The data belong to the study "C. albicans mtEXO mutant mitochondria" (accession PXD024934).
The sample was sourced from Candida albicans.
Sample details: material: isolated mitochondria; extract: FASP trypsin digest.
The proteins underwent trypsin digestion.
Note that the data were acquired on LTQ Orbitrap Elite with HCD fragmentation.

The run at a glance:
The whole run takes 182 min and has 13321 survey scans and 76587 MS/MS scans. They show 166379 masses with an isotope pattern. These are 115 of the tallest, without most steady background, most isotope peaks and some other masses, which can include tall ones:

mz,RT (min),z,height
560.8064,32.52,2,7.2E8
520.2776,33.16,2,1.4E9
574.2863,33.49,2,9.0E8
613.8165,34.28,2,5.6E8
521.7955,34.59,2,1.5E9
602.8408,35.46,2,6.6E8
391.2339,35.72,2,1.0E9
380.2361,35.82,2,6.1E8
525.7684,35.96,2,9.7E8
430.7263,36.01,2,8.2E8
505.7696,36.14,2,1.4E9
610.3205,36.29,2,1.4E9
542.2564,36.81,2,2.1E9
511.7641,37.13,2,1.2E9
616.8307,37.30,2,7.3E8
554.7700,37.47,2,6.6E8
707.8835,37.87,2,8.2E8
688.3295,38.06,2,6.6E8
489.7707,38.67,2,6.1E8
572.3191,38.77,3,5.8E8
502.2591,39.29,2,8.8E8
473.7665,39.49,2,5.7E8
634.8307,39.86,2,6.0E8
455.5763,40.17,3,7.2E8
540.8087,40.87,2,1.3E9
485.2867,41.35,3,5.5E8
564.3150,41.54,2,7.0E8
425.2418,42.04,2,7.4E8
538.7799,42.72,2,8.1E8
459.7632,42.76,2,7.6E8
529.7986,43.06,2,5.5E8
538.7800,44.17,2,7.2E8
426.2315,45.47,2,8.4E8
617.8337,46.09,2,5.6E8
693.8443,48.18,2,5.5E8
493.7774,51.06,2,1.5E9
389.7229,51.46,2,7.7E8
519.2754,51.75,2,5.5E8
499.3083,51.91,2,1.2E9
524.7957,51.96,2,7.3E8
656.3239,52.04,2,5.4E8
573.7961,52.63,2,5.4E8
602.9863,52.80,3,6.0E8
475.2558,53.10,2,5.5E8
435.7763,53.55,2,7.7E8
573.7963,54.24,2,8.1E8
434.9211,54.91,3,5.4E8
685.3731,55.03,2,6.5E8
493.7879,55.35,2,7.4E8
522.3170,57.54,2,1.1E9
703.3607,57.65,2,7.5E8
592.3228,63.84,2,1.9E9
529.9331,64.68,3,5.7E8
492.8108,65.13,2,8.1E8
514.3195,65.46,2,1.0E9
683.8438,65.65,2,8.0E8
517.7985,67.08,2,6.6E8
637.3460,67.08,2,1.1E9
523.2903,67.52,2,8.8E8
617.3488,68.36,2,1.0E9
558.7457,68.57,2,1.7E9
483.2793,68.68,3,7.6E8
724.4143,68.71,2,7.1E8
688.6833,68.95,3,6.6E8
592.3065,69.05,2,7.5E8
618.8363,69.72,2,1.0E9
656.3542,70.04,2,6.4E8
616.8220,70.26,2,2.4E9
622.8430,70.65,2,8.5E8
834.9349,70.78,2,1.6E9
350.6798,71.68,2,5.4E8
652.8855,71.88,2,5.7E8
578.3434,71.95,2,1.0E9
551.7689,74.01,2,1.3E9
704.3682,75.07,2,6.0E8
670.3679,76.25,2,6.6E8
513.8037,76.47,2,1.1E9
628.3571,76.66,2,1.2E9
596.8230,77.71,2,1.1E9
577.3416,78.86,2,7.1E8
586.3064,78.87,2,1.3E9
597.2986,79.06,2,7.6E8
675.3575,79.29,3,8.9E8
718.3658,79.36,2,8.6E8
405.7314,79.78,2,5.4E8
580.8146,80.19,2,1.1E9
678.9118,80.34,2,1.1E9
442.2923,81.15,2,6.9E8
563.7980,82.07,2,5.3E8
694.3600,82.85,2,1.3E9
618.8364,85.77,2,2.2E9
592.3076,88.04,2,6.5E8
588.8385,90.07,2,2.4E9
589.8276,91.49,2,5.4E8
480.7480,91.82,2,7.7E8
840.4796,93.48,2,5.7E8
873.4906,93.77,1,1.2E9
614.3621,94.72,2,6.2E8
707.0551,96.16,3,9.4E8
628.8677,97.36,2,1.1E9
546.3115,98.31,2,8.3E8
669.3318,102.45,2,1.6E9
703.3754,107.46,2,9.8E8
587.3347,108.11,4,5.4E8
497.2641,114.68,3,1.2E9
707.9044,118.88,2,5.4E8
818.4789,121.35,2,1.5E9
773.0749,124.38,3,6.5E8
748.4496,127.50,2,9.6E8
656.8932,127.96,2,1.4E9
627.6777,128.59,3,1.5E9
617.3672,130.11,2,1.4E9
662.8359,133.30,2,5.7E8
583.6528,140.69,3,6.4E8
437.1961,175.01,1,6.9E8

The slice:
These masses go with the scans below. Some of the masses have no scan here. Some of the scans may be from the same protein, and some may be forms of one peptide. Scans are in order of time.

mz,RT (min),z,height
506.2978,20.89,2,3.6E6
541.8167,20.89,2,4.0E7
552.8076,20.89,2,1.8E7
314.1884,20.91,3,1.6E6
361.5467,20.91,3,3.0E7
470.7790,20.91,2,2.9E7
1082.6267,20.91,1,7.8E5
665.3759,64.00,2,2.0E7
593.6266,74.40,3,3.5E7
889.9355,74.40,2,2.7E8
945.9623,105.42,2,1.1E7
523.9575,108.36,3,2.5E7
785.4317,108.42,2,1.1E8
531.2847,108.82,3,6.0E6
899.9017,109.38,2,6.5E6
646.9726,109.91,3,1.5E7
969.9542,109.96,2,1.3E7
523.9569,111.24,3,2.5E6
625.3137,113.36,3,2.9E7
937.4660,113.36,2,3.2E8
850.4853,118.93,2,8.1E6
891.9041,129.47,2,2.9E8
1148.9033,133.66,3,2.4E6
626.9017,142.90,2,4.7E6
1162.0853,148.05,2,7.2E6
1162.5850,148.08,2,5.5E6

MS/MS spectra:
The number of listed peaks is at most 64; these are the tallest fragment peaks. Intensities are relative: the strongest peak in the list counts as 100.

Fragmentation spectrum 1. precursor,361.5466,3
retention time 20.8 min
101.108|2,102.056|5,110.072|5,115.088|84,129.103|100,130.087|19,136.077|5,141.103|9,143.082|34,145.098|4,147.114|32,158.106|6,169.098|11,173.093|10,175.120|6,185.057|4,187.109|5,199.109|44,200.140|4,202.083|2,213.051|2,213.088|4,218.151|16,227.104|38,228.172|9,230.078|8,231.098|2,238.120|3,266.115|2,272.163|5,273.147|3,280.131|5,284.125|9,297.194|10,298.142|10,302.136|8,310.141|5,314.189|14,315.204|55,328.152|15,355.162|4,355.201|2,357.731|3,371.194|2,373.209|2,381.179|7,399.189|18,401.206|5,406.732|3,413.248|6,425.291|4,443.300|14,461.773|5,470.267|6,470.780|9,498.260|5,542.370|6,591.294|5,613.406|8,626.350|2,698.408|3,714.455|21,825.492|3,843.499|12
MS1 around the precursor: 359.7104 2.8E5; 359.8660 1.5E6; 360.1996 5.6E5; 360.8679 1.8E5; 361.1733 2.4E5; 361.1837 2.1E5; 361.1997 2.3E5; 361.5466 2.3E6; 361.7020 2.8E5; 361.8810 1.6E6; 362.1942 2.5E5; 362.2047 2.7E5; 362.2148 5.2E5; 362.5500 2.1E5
Candidates:
1. AAPETAVKPAK, 0.99
Protein: Cytochrome c oxidase subunit 4, mitochondrial (COX4, Q5ALV5)
Peaks accounted for:
* 129.103 = y1-H2O
* 115.088 = a2
* 315.204 = y3
* 199.109 = internal PE-CO
* 227.104 = internal PE
* 143.082 = b2
* 147.114 = y1
* 714.455 = y7
* 130.087 = y1-NH3
* 399.189 = internal APET
* 218.151 = y2
* 328.152 = internal PET
* 443.300 = y4
* 314.189 = y9^3+
* 843.499 = y8
* 169.098 = internal AP
* 297.194 = y3-H2O
* 298.142 = internal APE
* 173.093 = internal TA
* 228.172 = internal VK
* 141.103 = internal AP-CO
* 470.780 = y9^2+
* 284.125 = internal ETA-H2O
* 613.406 = y6
* 302.136 = internal ETA
* 542.370 = y5
* 158.106 = y3^2+
* 413.248 = y8-H2O^2+
* 272.163 = internal TAV
* 498.260 = internal PETAV
* 310.141 = internal PET-H2O
* 461.773 = y9-H2O^2+
* 102.056 = imm(E)
* 280.131 = internal APE-H2O
* 401.206 = internal ETAV
* 145.098 = internal TA-CO
* 200.140 = y2-H2O
* 425.291 = y4-H2O
* 213.088 = internal ET-H2O
* 357.731 = y7^2+
* 825.492 = y8-H2O
* 101.108 = imm(K)
* 231.098 = internal ET
* 626.350 = internal PETAVK

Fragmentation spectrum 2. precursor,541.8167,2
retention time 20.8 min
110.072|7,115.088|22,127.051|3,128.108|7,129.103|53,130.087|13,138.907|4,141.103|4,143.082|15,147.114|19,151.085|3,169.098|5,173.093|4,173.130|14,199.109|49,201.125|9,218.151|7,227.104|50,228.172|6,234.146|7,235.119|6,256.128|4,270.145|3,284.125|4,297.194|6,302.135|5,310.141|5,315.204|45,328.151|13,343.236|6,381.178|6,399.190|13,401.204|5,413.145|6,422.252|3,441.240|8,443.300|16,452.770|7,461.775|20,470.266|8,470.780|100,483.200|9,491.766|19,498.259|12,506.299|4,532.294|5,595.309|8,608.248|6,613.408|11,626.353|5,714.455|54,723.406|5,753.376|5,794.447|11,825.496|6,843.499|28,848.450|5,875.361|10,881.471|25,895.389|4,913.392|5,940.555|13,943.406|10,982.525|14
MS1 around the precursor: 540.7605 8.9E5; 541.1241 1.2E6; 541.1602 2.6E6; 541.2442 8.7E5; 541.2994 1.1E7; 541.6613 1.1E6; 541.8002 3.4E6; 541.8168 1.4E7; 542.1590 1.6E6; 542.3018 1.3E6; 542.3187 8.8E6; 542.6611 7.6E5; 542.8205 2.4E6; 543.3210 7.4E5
Same neutral mass as scan 1, in a different charge state and at about the same time. The peaks in common include that scan's y1, y2, y3, y4, y6, y7, y8 and y9^2+.
Candidates:
1. AAPETAVKPAK, 0.99
Protein: Cytochrome c oxidase subunit 4, mitochondrial (COX4, Q5ALV5)
Peaks accounted for:
* 470.780 = y9^2+
* 714.455 = y7
* 129.103 = y1-H2O
* 227.104 = internal PE
* 199.109 = internal PE-CO
* 315.204 = y3
* 843.499 = y8
* 115.088 = a2
* 461.775 = y9-H2O^2+
* 147.114 = y1
* 443.300 = y4
* 143.082 = b2
* 130.087 = y1-NH3
* 940.555 = y9
* 399.190 = internal APET
* 328.151 = internal PET
* 498.259 = internal PETAV
* 613.408 = y6
* 201.125 = y2-NH3
* 218.151 = y2
* 825.496 = y8-H2O
* 228.172 = internal VK
* 297.194 = y3-H2O
* 626.353 = internal PETAVK
* 848.450 = b9-NH3
* 169.098 = internal AP
* 310.141 = internal PET-H2O
* 401.204 = internal ETAV
* 302.135 = internal ETA
* 141.103 = internal AP-CO
* 173.093 = internal TA
* 284.125 = internal ETA-H2O
* 506.299 = y10^2+
* 422.252 = y8^2+

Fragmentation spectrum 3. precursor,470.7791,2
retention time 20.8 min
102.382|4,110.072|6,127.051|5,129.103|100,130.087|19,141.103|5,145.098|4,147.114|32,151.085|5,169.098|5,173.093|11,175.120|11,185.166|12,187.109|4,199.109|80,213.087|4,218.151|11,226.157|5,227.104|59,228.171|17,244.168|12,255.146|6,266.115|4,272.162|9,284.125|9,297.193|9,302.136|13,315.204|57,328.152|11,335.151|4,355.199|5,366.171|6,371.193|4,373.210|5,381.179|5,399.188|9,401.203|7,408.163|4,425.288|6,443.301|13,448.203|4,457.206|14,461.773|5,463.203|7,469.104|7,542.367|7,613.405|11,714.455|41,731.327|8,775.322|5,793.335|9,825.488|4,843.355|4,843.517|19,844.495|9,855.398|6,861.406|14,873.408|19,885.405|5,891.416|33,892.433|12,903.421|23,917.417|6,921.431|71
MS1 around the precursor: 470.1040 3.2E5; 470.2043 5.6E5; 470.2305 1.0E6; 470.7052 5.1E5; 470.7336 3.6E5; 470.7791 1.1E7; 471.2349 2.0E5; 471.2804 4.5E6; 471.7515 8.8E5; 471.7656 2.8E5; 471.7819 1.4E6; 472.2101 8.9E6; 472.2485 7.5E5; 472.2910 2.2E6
Compared with scan 1, this peptide measures about 142.07 Da lighter. The two peak together, so the shorter may have broken off the longer in the ion source. Recurring here: that scan's y1, y2, y3, y4, y5, y6 and y7.
Candidates:
1. PETAVKPAK, 0.99
Protein: Cytochrome c oxidase subunit 4, mitochondrial (COX4, Q5ALV5)
Peaks accounted for:
* 129.103 = y1-H2O
* 199.109 = a2
* 227.104 = b2
* 315.204 = y3
* 714.455 = y7
* 147.114 = y1
* 130.087 = y1-NH3
* 443.301 = y4
* 302.136 = internal ETA
* 218.151 = y2
* 613.405 = y6
* 328.152 = b3
* 297.193 = y3-H2O
* 284.125 = internal ETA-H2O
* 399.188 = b4
* 272.162 = internal TAV
* 542.367 = y5
* 401.203 = internal ETAV
* 425.288 = y4-H2O
* 381.179 = b4-H2O
* 461.773 = precursor-H2O^2+
* 825.488 = y8-H2O
* 371.193 = a4

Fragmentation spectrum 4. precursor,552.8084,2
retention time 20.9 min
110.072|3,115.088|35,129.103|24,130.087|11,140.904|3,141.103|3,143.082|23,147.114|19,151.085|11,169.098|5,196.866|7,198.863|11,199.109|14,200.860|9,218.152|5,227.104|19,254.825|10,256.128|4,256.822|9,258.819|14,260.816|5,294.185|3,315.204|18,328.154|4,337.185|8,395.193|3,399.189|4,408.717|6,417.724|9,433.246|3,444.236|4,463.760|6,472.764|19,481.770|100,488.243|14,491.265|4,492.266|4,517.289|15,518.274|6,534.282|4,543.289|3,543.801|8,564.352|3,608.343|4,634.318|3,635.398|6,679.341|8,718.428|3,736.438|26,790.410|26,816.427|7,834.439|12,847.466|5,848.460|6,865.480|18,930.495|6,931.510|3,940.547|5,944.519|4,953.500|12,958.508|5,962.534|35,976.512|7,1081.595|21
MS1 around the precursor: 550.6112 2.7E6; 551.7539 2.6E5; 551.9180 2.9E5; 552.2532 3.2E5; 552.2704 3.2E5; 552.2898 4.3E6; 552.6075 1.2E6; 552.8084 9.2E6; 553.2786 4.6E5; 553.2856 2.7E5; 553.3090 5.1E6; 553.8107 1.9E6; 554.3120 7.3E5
Candidates: not identified

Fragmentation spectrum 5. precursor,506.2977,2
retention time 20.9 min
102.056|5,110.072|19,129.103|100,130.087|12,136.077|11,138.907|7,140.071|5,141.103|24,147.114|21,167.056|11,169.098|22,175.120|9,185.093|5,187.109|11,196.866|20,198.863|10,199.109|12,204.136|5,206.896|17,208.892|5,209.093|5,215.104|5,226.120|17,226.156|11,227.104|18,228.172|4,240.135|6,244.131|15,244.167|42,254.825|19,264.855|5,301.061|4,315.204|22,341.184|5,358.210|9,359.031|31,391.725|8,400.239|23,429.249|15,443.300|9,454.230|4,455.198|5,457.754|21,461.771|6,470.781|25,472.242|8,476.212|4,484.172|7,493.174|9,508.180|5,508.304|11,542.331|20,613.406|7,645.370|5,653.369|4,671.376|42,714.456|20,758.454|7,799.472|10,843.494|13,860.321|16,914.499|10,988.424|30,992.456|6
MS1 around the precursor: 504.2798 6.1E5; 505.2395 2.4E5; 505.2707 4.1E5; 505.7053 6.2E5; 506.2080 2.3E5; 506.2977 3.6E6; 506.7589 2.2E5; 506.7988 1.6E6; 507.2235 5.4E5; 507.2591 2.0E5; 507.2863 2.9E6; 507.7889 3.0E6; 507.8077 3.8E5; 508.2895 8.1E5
Relative to scan 1, the neutral mass is about 71.04 Da lighter. The two peak together, so the shorter may have broken off the longer in the ion source. Shared peaks include that scan's y1, y3, y4, y6, y7, y8 and y9^2+.
Candidates:
1. APETAVKPAK, 0.95
Protein: Cytochrome c oxidase subunit 4, mitochondrial (COX4, Q5ALV5)
Peaks accounted for:
* 129.103 = y1-H2O
* 470.781 = y9^2+
* 141.103 = a2
* 315.204 = y3
* 169.098 = b2
* 147.114 = y1
* 714.456 = y7
* 843.494 = y8
* 130.087 = y1-NH3
* 443.300 = y4
* 613.406 = y6
* 461.771 = y9-H2O^2+
* 102.056 = imm(E)

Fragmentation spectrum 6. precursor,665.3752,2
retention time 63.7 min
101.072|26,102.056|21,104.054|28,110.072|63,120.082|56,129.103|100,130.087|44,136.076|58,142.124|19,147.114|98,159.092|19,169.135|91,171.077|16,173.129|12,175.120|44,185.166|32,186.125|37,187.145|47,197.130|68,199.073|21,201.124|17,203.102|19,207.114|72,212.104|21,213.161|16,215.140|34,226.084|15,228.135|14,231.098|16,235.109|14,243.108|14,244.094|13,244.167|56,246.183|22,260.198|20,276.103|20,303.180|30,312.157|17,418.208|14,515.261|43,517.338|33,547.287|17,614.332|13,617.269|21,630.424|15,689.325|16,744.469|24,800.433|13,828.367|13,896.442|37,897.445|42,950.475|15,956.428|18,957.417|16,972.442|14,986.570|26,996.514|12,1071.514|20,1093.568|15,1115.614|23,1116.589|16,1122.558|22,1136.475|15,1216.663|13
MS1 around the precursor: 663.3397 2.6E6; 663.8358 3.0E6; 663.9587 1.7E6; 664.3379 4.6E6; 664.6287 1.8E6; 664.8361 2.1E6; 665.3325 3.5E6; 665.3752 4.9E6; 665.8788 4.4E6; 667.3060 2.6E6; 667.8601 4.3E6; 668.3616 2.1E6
Candidates:
1. ITENQNLGTLVK, 0.99
Protein: Uncharacterized protein (CAALFM_C105950CA, A0A1D8PDN8)
Peaks accounted for:
* 129.103 = y1-H2O
* 147.114 = y1
* 197.130 = b2-H2O
* 187.145 = a2
* 130.087 = y1-NH3
* 215.140 = b2
* 517.338 = y5
* 101.072 = imm(Q)
* 986.570 = y9
* 744.469 = y7
* 1115.614 = y10
* 246.183 = y2
* 102.056 = imm(E)
* 630.424 = y6
* 1216.663 = y11

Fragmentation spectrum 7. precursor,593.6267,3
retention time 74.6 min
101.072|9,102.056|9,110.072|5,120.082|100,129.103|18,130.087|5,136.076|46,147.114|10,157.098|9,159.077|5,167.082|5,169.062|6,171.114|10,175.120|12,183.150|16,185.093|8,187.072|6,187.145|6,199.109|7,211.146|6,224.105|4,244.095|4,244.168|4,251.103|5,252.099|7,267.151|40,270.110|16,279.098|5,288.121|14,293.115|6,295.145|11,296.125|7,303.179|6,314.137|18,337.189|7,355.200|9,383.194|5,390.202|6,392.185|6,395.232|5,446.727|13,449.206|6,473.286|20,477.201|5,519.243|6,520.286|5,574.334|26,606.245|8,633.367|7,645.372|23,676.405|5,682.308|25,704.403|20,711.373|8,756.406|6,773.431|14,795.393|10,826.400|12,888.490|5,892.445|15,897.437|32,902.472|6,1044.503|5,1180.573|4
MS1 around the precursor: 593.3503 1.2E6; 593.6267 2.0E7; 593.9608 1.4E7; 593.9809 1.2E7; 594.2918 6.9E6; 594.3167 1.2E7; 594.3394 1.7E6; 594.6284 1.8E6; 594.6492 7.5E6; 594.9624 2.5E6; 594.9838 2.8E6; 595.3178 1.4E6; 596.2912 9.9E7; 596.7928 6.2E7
Candidates:
1. EGTIPTDYEQATGLQR, 0.99
Protein: Cytochrome c oxidase subunit 4, mitochondrial (COX4, Q5ALV5)
Peaks accounted for:
* 136.076 = imm(Y)
* 574.334 = y5
* 645.372 = y6
* 473.286 = y4
* 314.137 = internal PTD
* 270.110 = b3-H2O
* 773.431 = y7
* 288.121 = b3
* 175.120 = y1
* 102.056 = a1
* 101.072 = imm(Q)
* 606.245 = internal PTDYE
* 296.125 = internal PTD-H2O
* 169.062 = b2-H2O
* 187.072 = b2
* 303.179 = y2
* 756.406 = y7-NH3
* 902.472 = y8
* 383.194 = b4-H2O
* 477.201 = internal PTDY
* 159.077 = a2
* 1180.573 = y10
Probable co-eluting peptide: KLDYLAPSPIYENEK, charge 3, m/z 593.98; its peaks: y1 147.114, y3 390.202, y4 519.243, b5 633.367, y5 682.308, b6 704.403, y6 795.393, b8 888.490, y7 892.445

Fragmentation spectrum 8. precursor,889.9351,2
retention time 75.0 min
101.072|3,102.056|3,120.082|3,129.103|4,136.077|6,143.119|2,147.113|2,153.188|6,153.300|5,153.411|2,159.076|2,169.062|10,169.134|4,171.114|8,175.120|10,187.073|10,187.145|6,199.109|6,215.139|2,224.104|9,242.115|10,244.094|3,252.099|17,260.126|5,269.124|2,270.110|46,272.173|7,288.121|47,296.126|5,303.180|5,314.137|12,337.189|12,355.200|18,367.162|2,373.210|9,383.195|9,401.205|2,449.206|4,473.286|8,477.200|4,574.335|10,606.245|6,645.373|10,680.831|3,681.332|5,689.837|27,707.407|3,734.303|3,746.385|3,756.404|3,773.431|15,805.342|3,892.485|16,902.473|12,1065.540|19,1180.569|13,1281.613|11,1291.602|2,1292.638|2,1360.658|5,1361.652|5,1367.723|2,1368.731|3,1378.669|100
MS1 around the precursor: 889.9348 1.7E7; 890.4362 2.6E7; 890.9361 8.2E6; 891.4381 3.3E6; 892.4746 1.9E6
The same neutral mass as scan 7, in a different charge state and at about the same time. Recurring here: that scan's y1, y2, y4, y5, y6, y7, y8 and y10.
Candidates:
1. EGTIPTDYEQATGLQR, 0.99
Protein: Cytochrome c oxidase subunit 4, mitochondrial (COX4, Q5ALV5)
Peaks accounted for:
* 1378.669 = y12
* 288.121 = b3
* 270.110 = b3-H2O
* 689.837 = y12^2+
* 1065.540 = y9
* 773.431 = y7
* 1180.569 = y10
* 902.473 = y8
* 314.137 = internal PTD
* 1281.613 = y11
* 645.373 = y6
* 169.062 = b2-H2O
* 187.073 = b2
* 574.335 = y5
* 175.120 = y1
* 373.210 = a4
* 383.195 = b4-H2O
* 473.286 = y4
* 171.114 = internal GL
* 199.109 = internal PT
* 187.145 = internal TI-CO
* 136.077 = imm(Y)
* 606.245 = internal PTDYE
* 1361.652 = y12-NH3
* 303.180 = y2
* 260.126 = a3
* 1360.658 = y12-H2O
* 296.126 = internal PTD-H2O
* 681.332 = y12-H2O^2+ isotope
* 477.200 = internal PTDY
* 680.831 = y12-H2O^2+
* 101.072 = imm(Q)
* 102.056 = a1
* 734.303 = internal PTDYEQ
* 756.404 = y7-NH3
* 746.385 = y13^2+
* 215.139 = internal TI
* 143.119 = internal GL-CO
* 159.076 = a2
* 401.205 = b4

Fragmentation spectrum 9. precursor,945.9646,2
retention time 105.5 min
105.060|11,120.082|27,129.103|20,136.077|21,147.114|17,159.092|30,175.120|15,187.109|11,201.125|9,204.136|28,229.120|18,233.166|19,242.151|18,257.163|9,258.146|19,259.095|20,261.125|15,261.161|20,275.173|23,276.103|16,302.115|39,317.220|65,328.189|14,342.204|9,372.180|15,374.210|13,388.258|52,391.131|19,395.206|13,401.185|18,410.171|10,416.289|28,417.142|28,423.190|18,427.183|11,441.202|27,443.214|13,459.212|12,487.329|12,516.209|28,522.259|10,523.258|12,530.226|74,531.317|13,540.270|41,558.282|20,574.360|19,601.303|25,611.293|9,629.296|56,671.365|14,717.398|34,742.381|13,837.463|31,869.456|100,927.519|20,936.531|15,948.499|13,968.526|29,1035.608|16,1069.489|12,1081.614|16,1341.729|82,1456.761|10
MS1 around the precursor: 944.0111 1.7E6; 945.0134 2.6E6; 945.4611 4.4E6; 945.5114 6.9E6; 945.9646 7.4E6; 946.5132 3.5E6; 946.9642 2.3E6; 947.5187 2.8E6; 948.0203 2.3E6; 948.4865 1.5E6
Candidates:
1. GTM[Oxidation]QDPYLVPTYIGYR at M+1, 0.98
Protein: Cytochrome c oxidase subunit 4, mitochondrial (COX4, Q5ALV5)
Peaks accounted for:
* 869.456 = y7
* 1341.729 = y11
* 968.526 = y8
* 417.142 = b4-NH3
* 136.077 = imm(Y)
* 391.131 = internal M[Oxidation]QD
* 1081.614 = y9
* 175.120 = y1
* 374.210 = internal PYL
* 395.206 = y3
* 1456.761 = y12

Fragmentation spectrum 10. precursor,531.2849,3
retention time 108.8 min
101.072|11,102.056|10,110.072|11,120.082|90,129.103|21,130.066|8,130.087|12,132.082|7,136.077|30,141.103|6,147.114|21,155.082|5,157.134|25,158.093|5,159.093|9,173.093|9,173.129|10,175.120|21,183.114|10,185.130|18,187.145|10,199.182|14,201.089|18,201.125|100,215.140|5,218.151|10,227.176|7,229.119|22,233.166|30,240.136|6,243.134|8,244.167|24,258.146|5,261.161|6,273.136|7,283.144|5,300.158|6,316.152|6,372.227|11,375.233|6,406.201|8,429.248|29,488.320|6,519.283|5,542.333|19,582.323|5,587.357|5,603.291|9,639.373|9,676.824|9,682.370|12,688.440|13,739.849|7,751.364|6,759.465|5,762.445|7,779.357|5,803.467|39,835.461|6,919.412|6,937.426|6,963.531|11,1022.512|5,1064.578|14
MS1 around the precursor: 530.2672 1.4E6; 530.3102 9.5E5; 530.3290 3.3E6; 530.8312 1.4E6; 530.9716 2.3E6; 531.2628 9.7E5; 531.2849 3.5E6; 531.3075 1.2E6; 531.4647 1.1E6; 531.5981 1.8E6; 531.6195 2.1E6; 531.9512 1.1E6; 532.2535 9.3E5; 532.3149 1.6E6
Candidates: unassigned

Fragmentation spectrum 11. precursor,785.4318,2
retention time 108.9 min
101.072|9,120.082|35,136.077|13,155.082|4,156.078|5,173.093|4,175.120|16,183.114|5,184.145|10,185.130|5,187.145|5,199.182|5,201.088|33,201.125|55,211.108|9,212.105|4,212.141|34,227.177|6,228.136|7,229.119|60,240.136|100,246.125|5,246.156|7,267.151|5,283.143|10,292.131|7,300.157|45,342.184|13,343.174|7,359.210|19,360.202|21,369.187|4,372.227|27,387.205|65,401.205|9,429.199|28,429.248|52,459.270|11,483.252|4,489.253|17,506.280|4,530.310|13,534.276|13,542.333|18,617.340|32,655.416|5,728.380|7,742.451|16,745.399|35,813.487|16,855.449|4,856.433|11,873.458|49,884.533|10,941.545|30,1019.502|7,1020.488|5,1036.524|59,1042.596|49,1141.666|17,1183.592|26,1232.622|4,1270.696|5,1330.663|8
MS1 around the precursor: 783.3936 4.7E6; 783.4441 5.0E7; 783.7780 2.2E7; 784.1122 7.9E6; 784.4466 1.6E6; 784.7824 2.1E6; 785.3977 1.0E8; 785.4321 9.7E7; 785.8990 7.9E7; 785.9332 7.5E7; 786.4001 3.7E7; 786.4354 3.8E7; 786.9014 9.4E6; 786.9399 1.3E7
Candidates:
1. DLAEVTGAASLIGPGAK, 0.99
Protein: Cytochrome c oxidase subunit 4, mitochondrial (COX4, Q5ALV5)
Peaks accounted for:
* 229.119 = b2
* 201.125 = a2
* 429.248 = y5
* 1042.596 = y12
* 300.157 = b3
* 941.545 = y11
* 429.199 = b4
* 372.227 = y4
* 542.333 = y6
* 1141.666 = y13
* 742.451 = y8
* 813.487 = y9
* 283.143 = internal GPGA
* 884.533 = y10
* 211.108 = b2-H2O
* 401.205 = a4
* 1270.696 = y14
* 655.416 = y7
* 212.105 = internal GPG

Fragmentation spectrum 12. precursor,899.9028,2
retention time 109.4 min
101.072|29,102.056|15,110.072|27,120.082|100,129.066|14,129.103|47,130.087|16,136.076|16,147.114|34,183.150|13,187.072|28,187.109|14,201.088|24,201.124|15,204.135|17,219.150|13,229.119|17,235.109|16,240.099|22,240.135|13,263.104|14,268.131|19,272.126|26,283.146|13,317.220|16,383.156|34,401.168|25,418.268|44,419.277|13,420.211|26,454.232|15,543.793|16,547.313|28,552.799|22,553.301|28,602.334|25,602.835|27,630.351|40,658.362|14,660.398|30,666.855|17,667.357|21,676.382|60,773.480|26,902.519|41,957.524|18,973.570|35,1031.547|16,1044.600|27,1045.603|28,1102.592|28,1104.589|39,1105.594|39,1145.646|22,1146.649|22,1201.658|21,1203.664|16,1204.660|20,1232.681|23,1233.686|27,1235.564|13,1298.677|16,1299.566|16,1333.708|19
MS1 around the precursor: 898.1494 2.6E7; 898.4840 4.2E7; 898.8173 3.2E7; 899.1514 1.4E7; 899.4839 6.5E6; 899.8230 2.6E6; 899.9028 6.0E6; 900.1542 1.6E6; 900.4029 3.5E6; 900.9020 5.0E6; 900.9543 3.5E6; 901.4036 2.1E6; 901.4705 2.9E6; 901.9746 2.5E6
Candidates:
1. EGVDVFDM[Oxidation]EMPISEGK, 0.70
2. EGVDVFDMEM[Oxidation]PISEGK, 0.15
Same sequence; the site is what is uncertain.
Protein: Cytochrome c oxidase subunit 4, mitochondrial (COX4, Q5ALV5)
Peaks accounted for under the best match:
* 120.082 = imm(F)
* 129.103 = y1-H2O
* 630.351 = y6
* 147.114 = y1
* 383.156 = b4-H2O
* 187.072 = b2
* 420.211 = y4
* 272.126 = internal GVD
* 401.168 = b4
* 268.131 = b3-H2O
* 204.135 = y2
* 1299.566 = y11
* 130.087 = y1-NH3
* 102.056 = a1
* 187.109 = y2-NH3
* 1235.564 = y11-CH4SO

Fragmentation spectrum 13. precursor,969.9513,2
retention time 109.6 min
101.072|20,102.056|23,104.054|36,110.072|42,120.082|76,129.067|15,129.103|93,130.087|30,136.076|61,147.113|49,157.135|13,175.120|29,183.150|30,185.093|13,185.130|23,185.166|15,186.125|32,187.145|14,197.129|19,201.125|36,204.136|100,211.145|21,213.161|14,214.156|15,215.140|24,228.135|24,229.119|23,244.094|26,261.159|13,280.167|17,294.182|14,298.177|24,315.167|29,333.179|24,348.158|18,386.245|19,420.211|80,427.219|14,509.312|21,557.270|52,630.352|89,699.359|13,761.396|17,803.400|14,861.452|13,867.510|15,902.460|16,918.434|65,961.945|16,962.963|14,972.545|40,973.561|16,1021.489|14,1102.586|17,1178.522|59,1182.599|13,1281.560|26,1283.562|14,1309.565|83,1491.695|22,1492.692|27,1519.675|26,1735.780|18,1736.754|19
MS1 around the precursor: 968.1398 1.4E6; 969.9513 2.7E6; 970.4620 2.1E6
Candidates:
1. REGVDVFDMEMPISEGK, 0.99
Protein: Cytochrome c oxidase subunit 4, mitochondrial (COX4, Q5ALV5)
Peaks accounted for:
* 204.136 = y2
* 129.103 = y1-H2O
* 630.352 = y6
* 1309.565 = b11
* 420.211 = y4
* 120.082 = imm(F)
* 918.434 = b8
* 1178.522 = b10
* 557.270 = b5
* 147.113 = y1
* 104.054 = imm(M)
* 201.125 = internal IS
* 186.125 = y2-H2O
* 183.150 = internal PI-CO
* 130.087 = y1-NH3
* 315.167 = y3-H2O
* 1281.560 = a11
* 298.177 = internal PIS
* 333.179 = y3
* 102.056 = imm(E)
* 211.145 = internal PI
* 1735.780 = b15
* 761.396 = y7
* 280.167 = internal PIS-H2O
* 803.400 = b7
* 1283.562 = y11
* 427.219 = internal PISE

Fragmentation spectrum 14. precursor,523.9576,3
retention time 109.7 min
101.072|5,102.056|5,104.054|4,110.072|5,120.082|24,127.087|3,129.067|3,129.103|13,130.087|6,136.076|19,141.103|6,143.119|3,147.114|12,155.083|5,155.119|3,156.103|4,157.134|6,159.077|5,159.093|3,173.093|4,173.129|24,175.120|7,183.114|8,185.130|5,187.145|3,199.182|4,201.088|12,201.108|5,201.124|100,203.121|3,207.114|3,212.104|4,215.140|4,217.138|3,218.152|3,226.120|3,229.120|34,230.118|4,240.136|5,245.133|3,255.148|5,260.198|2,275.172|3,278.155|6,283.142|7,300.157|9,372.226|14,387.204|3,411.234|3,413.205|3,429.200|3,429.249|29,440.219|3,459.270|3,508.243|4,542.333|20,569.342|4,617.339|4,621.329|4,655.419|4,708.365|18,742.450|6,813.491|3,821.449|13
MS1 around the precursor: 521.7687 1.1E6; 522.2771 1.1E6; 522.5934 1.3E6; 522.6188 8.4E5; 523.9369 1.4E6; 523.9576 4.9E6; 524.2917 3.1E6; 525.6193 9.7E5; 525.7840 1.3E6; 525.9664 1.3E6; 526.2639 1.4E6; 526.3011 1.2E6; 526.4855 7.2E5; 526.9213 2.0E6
Same neutral mass as scan 11, in a different charge state. The peaks in common include scan 11's b3, b4, y4, y5, y6, y7, y8 and y9.
Candidates:
1. DLAEVTGAASLIGPGAK, 0.99
Protein: Cytochrome c oxidase subunit 4, mitochondrial (COX4, Q5ALV5)
Peaks accounted for:
* 201.124 = a2
* 229.120 = b2
* 429.249 = y5
* 542.333 = y6
* 372.226 = y4
* 129.103 = y1-H2O
* 147.114 = y1
* 201.088 = internal AE
* 300.157 = b3
* 283.142 = internal GPGA
* 130.087 = y1-NH3
* 157.134 = internal LA-CO
* 742.450 = y8
* 159.077 = internal TG
* 101.072 = internal GA-CO
* 102.056 = imm(E)
* 185.130 = internal LA
* 155.083 = internal GP
* 173.093 = internal AE-CO
* 655.419 = y7
* 212.104 = internal GPG
* 813.491 = y9
* 218.152 = y2
* 127.087 = internal GP-CO
* 275.172 = y3
* 429.200 = b4
* 226.120 = internal PGA
* 129.067 = internal GA

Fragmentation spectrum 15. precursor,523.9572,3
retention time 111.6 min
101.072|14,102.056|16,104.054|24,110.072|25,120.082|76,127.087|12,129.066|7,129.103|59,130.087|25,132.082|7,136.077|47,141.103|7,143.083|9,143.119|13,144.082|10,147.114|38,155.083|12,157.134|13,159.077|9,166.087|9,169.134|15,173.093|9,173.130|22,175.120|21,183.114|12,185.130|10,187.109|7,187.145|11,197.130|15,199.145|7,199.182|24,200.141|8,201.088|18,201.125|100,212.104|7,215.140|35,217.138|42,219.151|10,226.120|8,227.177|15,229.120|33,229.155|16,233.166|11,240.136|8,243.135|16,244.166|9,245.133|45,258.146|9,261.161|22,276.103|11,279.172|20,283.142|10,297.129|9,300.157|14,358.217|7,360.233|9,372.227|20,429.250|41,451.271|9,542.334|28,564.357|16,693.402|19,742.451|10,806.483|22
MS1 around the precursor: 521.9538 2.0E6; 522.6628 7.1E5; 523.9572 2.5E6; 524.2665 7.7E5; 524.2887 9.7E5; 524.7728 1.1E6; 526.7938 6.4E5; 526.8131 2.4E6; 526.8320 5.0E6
Same neutral mass as scan 11, at another charge, but 3 min later. Shared peaks include scan 11's b2, b3, y4, y5, y6 and y8.
Candidates:
1. DLAEVTGAASLIGPGAK, 0.90
Protein: Cytochrome c oxidase subunit 4, mitochondrial (COX4, Q5ALV5)
Peaks accounted for:
* 201.125 = a2
* 129.103 = y1-H2O
* 429.250 = y5
* 147.114 = y1
* 229.120 = b2
* 542.334 = y6
* 130.087 = y1-NH3
* 372.227 = y4
* 102.056 = imm(E)
* 300.157 = b3
* 742.451 = y8
* 283.142 = internal GPGA
* 258.146 = y3-NH3
* 200.141 = y2-H2O
* 226.120 = internal PGA
* 212.104 = internal GPG

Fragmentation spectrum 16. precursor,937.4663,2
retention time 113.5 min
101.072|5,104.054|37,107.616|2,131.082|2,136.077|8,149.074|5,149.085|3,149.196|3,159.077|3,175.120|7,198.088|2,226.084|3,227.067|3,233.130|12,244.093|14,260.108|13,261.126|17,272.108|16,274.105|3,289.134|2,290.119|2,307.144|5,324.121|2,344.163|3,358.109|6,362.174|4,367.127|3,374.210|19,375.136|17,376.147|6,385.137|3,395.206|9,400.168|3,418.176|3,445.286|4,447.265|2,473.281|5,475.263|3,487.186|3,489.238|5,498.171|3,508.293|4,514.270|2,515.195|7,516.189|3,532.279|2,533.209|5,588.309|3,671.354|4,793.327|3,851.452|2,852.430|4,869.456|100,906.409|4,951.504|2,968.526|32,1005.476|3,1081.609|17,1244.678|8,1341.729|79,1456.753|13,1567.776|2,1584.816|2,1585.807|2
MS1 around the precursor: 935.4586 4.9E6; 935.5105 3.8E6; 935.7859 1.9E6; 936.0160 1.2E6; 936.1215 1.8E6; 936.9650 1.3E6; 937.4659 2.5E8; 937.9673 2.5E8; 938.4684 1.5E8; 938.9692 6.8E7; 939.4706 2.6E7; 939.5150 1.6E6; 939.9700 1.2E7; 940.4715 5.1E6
Candidates:
1. GTMQDPYLVPTYIGYR, 0.99
Protein: Cytochrome c oxidase subunit 4, mitochondrial (COX4, Q5ALV5)
Peaks accounted for:
* 869.456 = y7
* 1341.729 = y11
* 104.054 = imm(M)
* 968.526 = y8
* 374.210 = internal PYL
* 261.126 = internal PY
* 1081.609 = y9
* 375.136 = internal MQD
* 272.108 = b3-H2O
* 244.093 = internal QD
* 1456.753 = y12
* 260.108 = internal MQ
* 233.130 = internal PY-CO
* 395.206 = y3
* 1244.678 = y10
* 136.077 = imm(Y)
* 175.120 = y1
* 515.195 = b5-H2O
* 533.209 = b5
* 101.072 = imm(Q)
* 473.281 = internal PYLV
* 489.238 = internal DPYL
* 362.174 = internal PTY
* 852.430 = y7-NH3
* 906.409 = b8
* 671.354 = y5
* 508.293 = y4
* 159.077 = b2
* 418.176 = b4
* 1005.476 = b9
* 344.163 = internal PTY-H2O
* 793.327 = b7
* 400.168 = b4-H2O
* 1585.807 = y13 isotope
* 131.082 = a2
* 290.119 = b3
* 532.279 = internal PTYIG
* 1584.816 = y13
* 851.452 = y7-H2O
* 951.504 = y8-NH3
* 1567.776 = y13-NH3

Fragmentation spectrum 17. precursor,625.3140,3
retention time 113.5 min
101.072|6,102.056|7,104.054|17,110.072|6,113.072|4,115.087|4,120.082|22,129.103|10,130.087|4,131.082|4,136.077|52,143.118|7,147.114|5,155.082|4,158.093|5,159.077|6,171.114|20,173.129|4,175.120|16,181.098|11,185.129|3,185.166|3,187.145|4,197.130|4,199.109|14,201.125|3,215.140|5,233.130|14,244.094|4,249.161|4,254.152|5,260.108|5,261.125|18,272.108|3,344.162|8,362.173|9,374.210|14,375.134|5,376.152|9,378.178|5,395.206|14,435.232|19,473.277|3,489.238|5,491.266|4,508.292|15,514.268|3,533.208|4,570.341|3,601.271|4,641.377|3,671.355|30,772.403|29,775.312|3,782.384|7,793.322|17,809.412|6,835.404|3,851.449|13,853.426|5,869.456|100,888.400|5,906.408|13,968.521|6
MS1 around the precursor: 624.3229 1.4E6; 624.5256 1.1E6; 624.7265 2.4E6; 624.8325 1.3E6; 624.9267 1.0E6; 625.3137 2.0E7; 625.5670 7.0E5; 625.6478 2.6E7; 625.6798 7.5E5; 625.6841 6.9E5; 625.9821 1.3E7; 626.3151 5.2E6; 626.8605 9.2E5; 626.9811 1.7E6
The same neutral mass as scan 16, in a different charge state and at about the same time. Shared peaks include that scan's b7, b8, y1, y3, y4, y5, y7 and y8.
Candidates:
1. GTMQDPYLVPTYIGYR, 0.99
Protein: Cytochrome c oxidase subunit 4, mitochondrial (COX4, Q5ALV5)
Peaks accounted for:
* 869.456 = y7
* 136.077 = imm(Y)
* 671.355 = y5
* 772.403 = y6
* 171.114 = internal IG
* 435.232 = y7^2+
* 261.125 = internal PY
* 104.054 = imm(M)
* 793.322 = b7
* 175.120 = y1
* 508.292 = y4
* 374.210 = internal PYL
* 199.109 = internal PT
* 395.206 = y3
* 233.130 = internal PY-CO
* 906.408 = b8
* 851.449 = y7-H2O
* 181.098 = internal PT-H2O
* 362.173 = internal PTY
* 376.152 = internal DPY
* 344.162 = internal PTY-H2O
* 143.118 = internal IG-CO
* 159.077 = b2
* 968.521 = y8
* 101.072 = imm(Q)
* 158.093 = y1-NH3
* 375.134 = internal MQD
* 888.400 = b8-H2O
* 489.238 = internal DPYL
* 260.108 = internal MQ
* 378.178 = y3-NH3
* 491.266 = y4-NH3
* 131.082 = a2
* 244.094 = internal QD
* 533.208 = b5
* 197.130 = internal VP
* 775.312 = b7-H2O
* 473.277 = internal PYLV
* 272.108 = b3-H2O

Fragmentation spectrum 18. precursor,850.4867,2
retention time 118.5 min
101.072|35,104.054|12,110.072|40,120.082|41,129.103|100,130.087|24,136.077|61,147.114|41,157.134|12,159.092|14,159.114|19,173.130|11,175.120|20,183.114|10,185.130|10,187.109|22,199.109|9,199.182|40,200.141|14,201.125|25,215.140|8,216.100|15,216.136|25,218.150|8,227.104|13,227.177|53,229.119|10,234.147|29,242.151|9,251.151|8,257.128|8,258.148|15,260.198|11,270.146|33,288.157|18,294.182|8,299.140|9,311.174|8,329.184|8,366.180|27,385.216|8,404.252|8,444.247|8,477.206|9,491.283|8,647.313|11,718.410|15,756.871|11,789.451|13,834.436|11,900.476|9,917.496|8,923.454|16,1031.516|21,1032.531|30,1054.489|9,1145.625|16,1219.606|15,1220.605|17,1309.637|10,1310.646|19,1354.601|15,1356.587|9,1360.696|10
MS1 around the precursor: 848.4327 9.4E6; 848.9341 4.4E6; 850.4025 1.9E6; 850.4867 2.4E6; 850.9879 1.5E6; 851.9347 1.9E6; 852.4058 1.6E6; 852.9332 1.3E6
Candidates:
1. LLLSQLDQAGGLSGLSK, 0.99
Protein: Mitochondrial 15S rRNA processing factor CCM1 (CCM1, Q5A8W9)
Peaks accounted for:
* 129.103 = y1-H2O
* 227.177 = b2
* 147.114 = y1
* 199.182 = a2
* 101.072 = imm(Q)
* 1032.531 = y11
* 234.147 = y2
* 216.136 = y2-H2O
* 130.087 = y1-NH3
* 1145.625 = y12
* 258.148 = internal GLS
* 718.410 = y8
* 789.451 = y9
* 1360.696 = y14
* 900.476 = y10-NH3
* 491.283 = y5
* 917.496 = y10
* 257.128 = internal QAG
* 311.174 = internal LSQ-H2O
* 404.252 = y4
* 329.184 = internal LSQ

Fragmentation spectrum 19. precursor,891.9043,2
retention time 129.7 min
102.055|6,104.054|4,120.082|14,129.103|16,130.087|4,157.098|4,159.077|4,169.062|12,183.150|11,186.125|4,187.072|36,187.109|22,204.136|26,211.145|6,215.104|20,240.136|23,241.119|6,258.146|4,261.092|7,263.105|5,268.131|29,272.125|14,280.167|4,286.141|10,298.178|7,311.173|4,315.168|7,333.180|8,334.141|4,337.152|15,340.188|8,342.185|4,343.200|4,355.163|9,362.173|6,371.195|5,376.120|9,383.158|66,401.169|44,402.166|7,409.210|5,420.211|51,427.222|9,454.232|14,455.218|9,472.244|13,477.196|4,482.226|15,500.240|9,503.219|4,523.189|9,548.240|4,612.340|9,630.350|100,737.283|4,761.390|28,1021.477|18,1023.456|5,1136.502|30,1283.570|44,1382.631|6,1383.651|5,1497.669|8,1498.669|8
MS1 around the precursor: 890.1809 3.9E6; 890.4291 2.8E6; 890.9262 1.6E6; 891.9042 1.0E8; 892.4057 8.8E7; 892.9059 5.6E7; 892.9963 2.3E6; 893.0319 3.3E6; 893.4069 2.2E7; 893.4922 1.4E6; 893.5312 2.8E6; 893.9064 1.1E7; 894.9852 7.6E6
Against scan 13, the neutral mass is about 156.09 Da lighter. Recurring here: that scan's y2, y3, y4, y6, y7 and y11. Moved by the same mass: scan 13's b5 to 401.169 (b4 here).
Candidates:
1. EGVDVFDMEMPISEGK, 0.99
Protein: Cytochrome c oxidase subunit 4, mitochondrial (COX4, Q5ALV5)
Peaks accounted for:
* 630.350 = y6
* 383.158 = b4-H2O
* 420.211 = y4
* 1283.570 = y11
* 401.169 = b4
* 187.072 = b2
* 1136.502 = y10
* 268.131 = b3-H2O
* 761.390 = y7
* 204.136 = y2
* 187.109 = y2-NH3
* 215.104 = internal VD
* 1021.477 = y9
* 129.103 = y1-H2O
* 482.226 = b5-H2O
* 120.082 = imm(F)
* 272.125 = internal GVD
* 472.244 = a5
* 169.062 = b2-H2O
* 183.150 = internal PI-CO
* 286.141 = b3
* 427.222 = internal PISE
* 500.240 = b5
* 612.340 = y6-H2O
* 523.189 = internal FDME
* 376.120 = internal DME
* 333.180 = y3
* 1498.669 = y13 isotope
* 1497.669 = y13
* 298.178 = internal PIS
* 315.168 = y3-H2O
* 261.092 = internal ME
* 1382.631 = y12
* 211.145 = internal PI
* 362.173 = internal DVF
* 102.055 = a1
* 371.195 = internal GVDV
* 263.105 = internal FD
* 342.185 = internal MPI
* 186.125 = y2-H2O
* 157.098 = internal GV
* 130.087 = y1-NH3
* 280.167 = internal PIS-H2O
* 104.054 = imm(M)
* 258.146 = a3
* 159.077 = a2

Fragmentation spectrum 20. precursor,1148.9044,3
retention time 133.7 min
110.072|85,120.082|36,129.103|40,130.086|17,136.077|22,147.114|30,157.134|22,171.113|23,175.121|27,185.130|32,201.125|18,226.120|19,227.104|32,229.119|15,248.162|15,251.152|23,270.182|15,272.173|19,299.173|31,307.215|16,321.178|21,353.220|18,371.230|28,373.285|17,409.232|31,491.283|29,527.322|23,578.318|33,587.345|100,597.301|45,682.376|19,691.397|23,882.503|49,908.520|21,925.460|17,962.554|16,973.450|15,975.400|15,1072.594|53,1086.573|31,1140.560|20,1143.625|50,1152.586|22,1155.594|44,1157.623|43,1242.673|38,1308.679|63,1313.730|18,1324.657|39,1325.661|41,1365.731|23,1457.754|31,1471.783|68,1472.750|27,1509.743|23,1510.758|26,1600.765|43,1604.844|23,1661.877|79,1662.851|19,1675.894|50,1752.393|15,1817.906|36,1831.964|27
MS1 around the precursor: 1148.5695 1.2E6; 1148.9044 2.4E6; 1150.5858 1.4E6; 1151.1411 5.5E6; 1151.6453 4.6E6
Candidates: no confident match

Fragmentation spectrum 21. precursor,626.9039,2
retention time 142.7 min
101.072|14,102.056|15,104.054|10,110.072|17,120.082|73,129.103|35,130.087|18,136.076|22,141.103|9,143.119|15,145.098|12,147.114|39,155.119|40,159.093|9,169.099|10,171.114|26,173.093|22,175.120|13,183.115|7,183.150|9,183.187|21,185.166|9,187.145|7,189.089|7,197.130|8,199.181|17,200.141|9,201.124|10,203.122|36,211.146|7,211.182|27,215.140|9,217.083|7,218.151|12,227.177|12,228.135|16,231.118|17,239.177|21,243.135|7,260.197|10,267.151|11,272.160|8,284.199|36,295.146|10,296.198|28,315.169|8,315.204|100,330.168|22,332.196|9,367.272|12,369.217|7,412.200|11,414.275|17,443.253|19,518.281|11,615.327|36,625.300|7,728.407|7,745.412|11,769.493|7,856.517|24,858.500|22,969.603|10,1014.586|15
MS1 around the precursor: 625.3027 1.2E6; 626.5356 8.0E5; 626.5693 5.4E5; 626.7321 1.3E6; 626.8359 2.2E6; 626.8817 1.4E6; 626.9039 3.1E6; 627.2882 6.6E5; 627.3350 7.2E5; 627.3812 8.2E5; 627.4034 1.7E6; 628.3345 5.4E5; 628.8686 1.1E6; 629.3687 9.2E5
Candidates:
1. LGLLSELLVPAK, 0.90
Protein: Mitochondrial 15S rRNA processing factor CCM1 (CCM1, Q5A8W9)
Peaks accounted for:
* 315.204 = y3
* 147.114 = y1
* 284.199 = b3
* 129.103 = y1-H2O
* 171.114 = b2
* 856.517 = y8
* 330.168 = internal LSE
* 443.253 = internal LLSE
* 130.087 = y1-NH3
* 414.275 = y4
* 102.056 = imm(E)
* 143.119 = a2
* 218.151 = y2
* 201.124 = y2-NH3
* 969.603 = y9
* 200.141 = y2-H2O
* 769.493 = y7

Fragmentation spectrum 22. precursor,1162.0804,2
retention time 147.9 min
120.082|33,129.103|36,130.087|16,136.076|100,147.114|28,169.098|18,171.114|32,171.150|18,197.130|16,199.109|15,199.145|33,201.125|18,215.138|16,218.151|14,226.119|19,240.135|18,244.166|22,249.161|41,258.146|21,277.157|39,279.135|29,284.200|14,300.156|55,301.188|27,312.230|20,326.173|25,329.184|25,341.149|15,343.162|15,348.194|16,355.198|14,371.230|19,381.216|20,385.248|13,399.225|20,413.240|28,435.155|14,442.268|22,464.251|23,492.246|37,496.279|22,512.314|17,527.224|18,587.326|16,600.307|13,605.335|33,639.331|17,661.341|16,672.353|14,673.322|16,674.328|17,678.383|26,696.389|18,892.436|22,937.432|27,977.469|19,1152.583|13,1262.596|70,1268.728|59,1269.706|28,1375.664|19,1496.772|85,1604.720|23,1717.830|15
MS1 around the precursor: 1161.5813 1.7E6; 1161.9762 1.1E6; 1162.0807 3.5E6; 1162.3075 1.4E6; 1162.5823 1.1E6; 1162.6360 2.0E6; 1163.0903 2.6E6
Candidates:
1. IYASGLINDLPLDTYYEYAK at M+1, 0.60
2. IYASGLIN[Deamidated]DLPLDTYYEYAK, 0.25
The 1 Da shift has two readings: isotope or deamidation.
Protein: Uncharacterized protein (CAALFM_C105950CA, A0A1D8PDN8)
Peaks accounted for under the best match:
* 136.076 = imm(Y)
* 1262.596 = y10
* 249.161 = a2
* 277.157 = b2
* 492.246 = b5
* 129.103 = y1-H2O
* 605.335 = b6
* 147.114 = y1
* 937.432 = y7
* 329.184 = internal ASGL
* 326.173 = internal DLP
* 464.251 = a5
* 258.146 = internal SGL
* 381.216 = y3
* 371.230 = internal SGLI
* 1375.664 = y11
* 240.135 = internal SGL-H2O
* 201.125 = y2-NH3
* 674.328 = y5 isotope
* 673.322 = y5
* 130.087 = y1-NH3
* 587.326 = b6-H2O
* 348.194 = b3
* 1717.830 = y14
* 343.162 = internal IND
* 284.200 = internal GLI
* 218.151 = y2
* 1152.583 = precursor-H2O^2+

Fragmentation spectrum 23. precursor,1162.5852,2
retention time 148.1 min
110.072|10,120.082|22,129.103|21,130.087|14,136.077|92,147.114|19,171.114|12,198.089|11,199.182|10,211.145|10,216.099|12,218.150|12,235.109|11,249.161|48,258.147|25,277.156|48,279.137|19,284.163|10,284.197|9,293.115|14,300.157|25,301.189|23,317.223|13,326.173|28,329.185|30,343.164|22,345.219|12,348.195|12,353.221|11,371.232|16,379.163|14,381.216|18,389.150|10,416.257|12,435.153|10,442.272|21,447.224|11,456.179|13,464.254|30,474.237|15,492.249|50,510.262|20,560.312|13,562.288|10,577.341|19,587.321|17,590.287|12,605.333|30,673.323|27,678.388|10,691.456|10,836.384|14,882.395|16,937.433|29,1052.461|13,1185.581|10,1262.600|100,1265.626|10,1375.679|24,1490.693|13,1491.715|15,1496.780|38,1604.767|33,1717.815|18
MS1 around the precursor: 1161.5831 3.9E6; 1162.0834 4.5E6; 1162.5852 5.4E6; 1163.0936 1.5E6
Candidates:
1. IYASGLINDLPLDTYYEYAK at M+2, 0.99
Protein: Uncharacterized protein (CAALFM_C105950CA, A0A1D8PDN8)
Peaks accounted for:
* 1262.600 = y10
* 136.077 = imm(Y)
* 492.249 = b5
* 249.161 = a2
* 277.156 = b2
* 1604.767 = y13
* 464.254 = a5
* 329.185 = internal ASGL
* 605.333 = b6
* 937.433 = y7
* 326.173 = internal DLP
* 673.323 = y5
* 258.147 = internal SGL
* 1375.679 = y11
* 343.164 = internal IND
* 129.103 = y1-H2O
* 510.262 = y4
* 577.341 = a6
* 147.114 = y1
* 381.216 = y3
* 1717.815 = y14
* 587.321 = b6-H2O
* 371.232 = internal SGLI
* 474.237 = b5-H2O
* 836.384 = y6
* 379.163 = internal YASG
* 130.087 = y1-NH3
* 293.115 = internal YE
* 1052.461 = y8
* 1490.693 = y12
* 456.179 = internal YYE
* 218.150 = y2
* 216.099 = internal ASG
* 171.114 = internal GL
* 348.195 = b3
* 590.287 = internal PLDTY
* 235.109 = internal YA
* 198.089 = internal ASG-H2O
* 211.145 = internal LP
* 284.197 = internal GLI

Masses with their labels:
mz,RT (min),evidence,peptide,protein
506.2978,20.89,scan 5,APETAVKPAK,COX4
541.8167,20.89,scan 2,AAPETAVKPAK,COX4
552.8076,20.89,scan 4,unassigned,-
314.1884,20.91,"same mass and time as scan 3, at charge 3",PETAVKPAK,COX4
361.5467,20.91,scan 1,AAPETAVKPAK,COX4
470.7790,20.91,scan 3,PETAVKPAK,COX4
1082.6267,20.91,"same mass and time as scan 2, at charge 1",AAPETAVKPAK,COX4
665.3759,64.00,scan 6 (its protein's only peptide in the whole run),ITENQNLGTLVK,Uncharacterized protein (A0A1D8PDN8) (rests on one peptide)
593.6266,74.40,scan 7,EGTIPTDYEQATGLQR,COX4
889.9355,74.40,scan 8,EGTIPTDYEQATGLQR,COX4
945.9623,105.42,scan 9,GTM[Oxidation]QDPYLVPTYIGYR at M+1,COX4
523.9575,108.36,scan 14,DLAEVTGAASLIGPGAK,COX4
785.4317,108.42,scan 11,DLAEVTGAASLIGPGAK,COX4
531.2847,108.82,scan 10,unassigned,-
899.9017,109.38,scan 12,EGVDVFDM[Oxidation]EMPISEGK (site uncertain),COX4
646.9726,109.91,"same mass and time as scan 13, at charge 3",REGVDVFDMEMPISEGK,COX4
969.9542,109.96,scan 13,REGVDVFDMEMPISEGK,COX4
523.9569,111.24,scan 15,DLAEVTGAASLIGPGAK,COX4
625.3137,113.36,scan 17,GTMQDPYLVPTYIGYR,COX4
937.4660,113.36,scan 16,GTMQDPYLVPTYIGYR,COX4
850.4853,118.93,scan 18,LLLSQLDQAGGLSGLSK,CCM1
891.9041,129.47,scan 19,EGVDVFDMEMPISEGK,COX4
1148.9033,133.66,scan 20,unassigned,-
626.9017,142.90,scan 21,LGLLSELLVPAK,CCM1
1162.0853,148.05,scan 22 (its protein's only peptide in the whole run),IYASGLINDLPLDTYYEYAK at M+1 (uncertain),Uncharacterized protein (A0A1D8PDN8) (rests on one peptide)
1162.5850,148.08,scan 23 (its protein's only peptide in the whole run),IYASGLINDLPLDTYYEYAK at M+2,Uncharacterized protein (A0A1D8PDN8) (rests on one peptide)

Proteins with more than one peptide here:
- Scans 1, 2, 3, 5, 7, 8, 9, 11, 12, 13, 14, 15, 16, 17 and 19: 8 peptides of Cytochrome c oxidase subunit 4, mitochondrial (COX4, Q5ALV5). These scans cover residues 28-71 and 78-110 of its 157 residues.
- Scans 6, 22 and 23: 2 peptides of Uncharacterized protein (CAALFM_C105950CA, A0A1D8PDN8). These scans cover residues 332-343 and 349-368 of its 415 residues.
- Scans 18 and 21: 2 peptides of Mitochondrial 15S rRNA processing factor CCM1 (CCM1, Q5A8W9). These scans cover residues 157-168 and 185-201 of its 768 residues.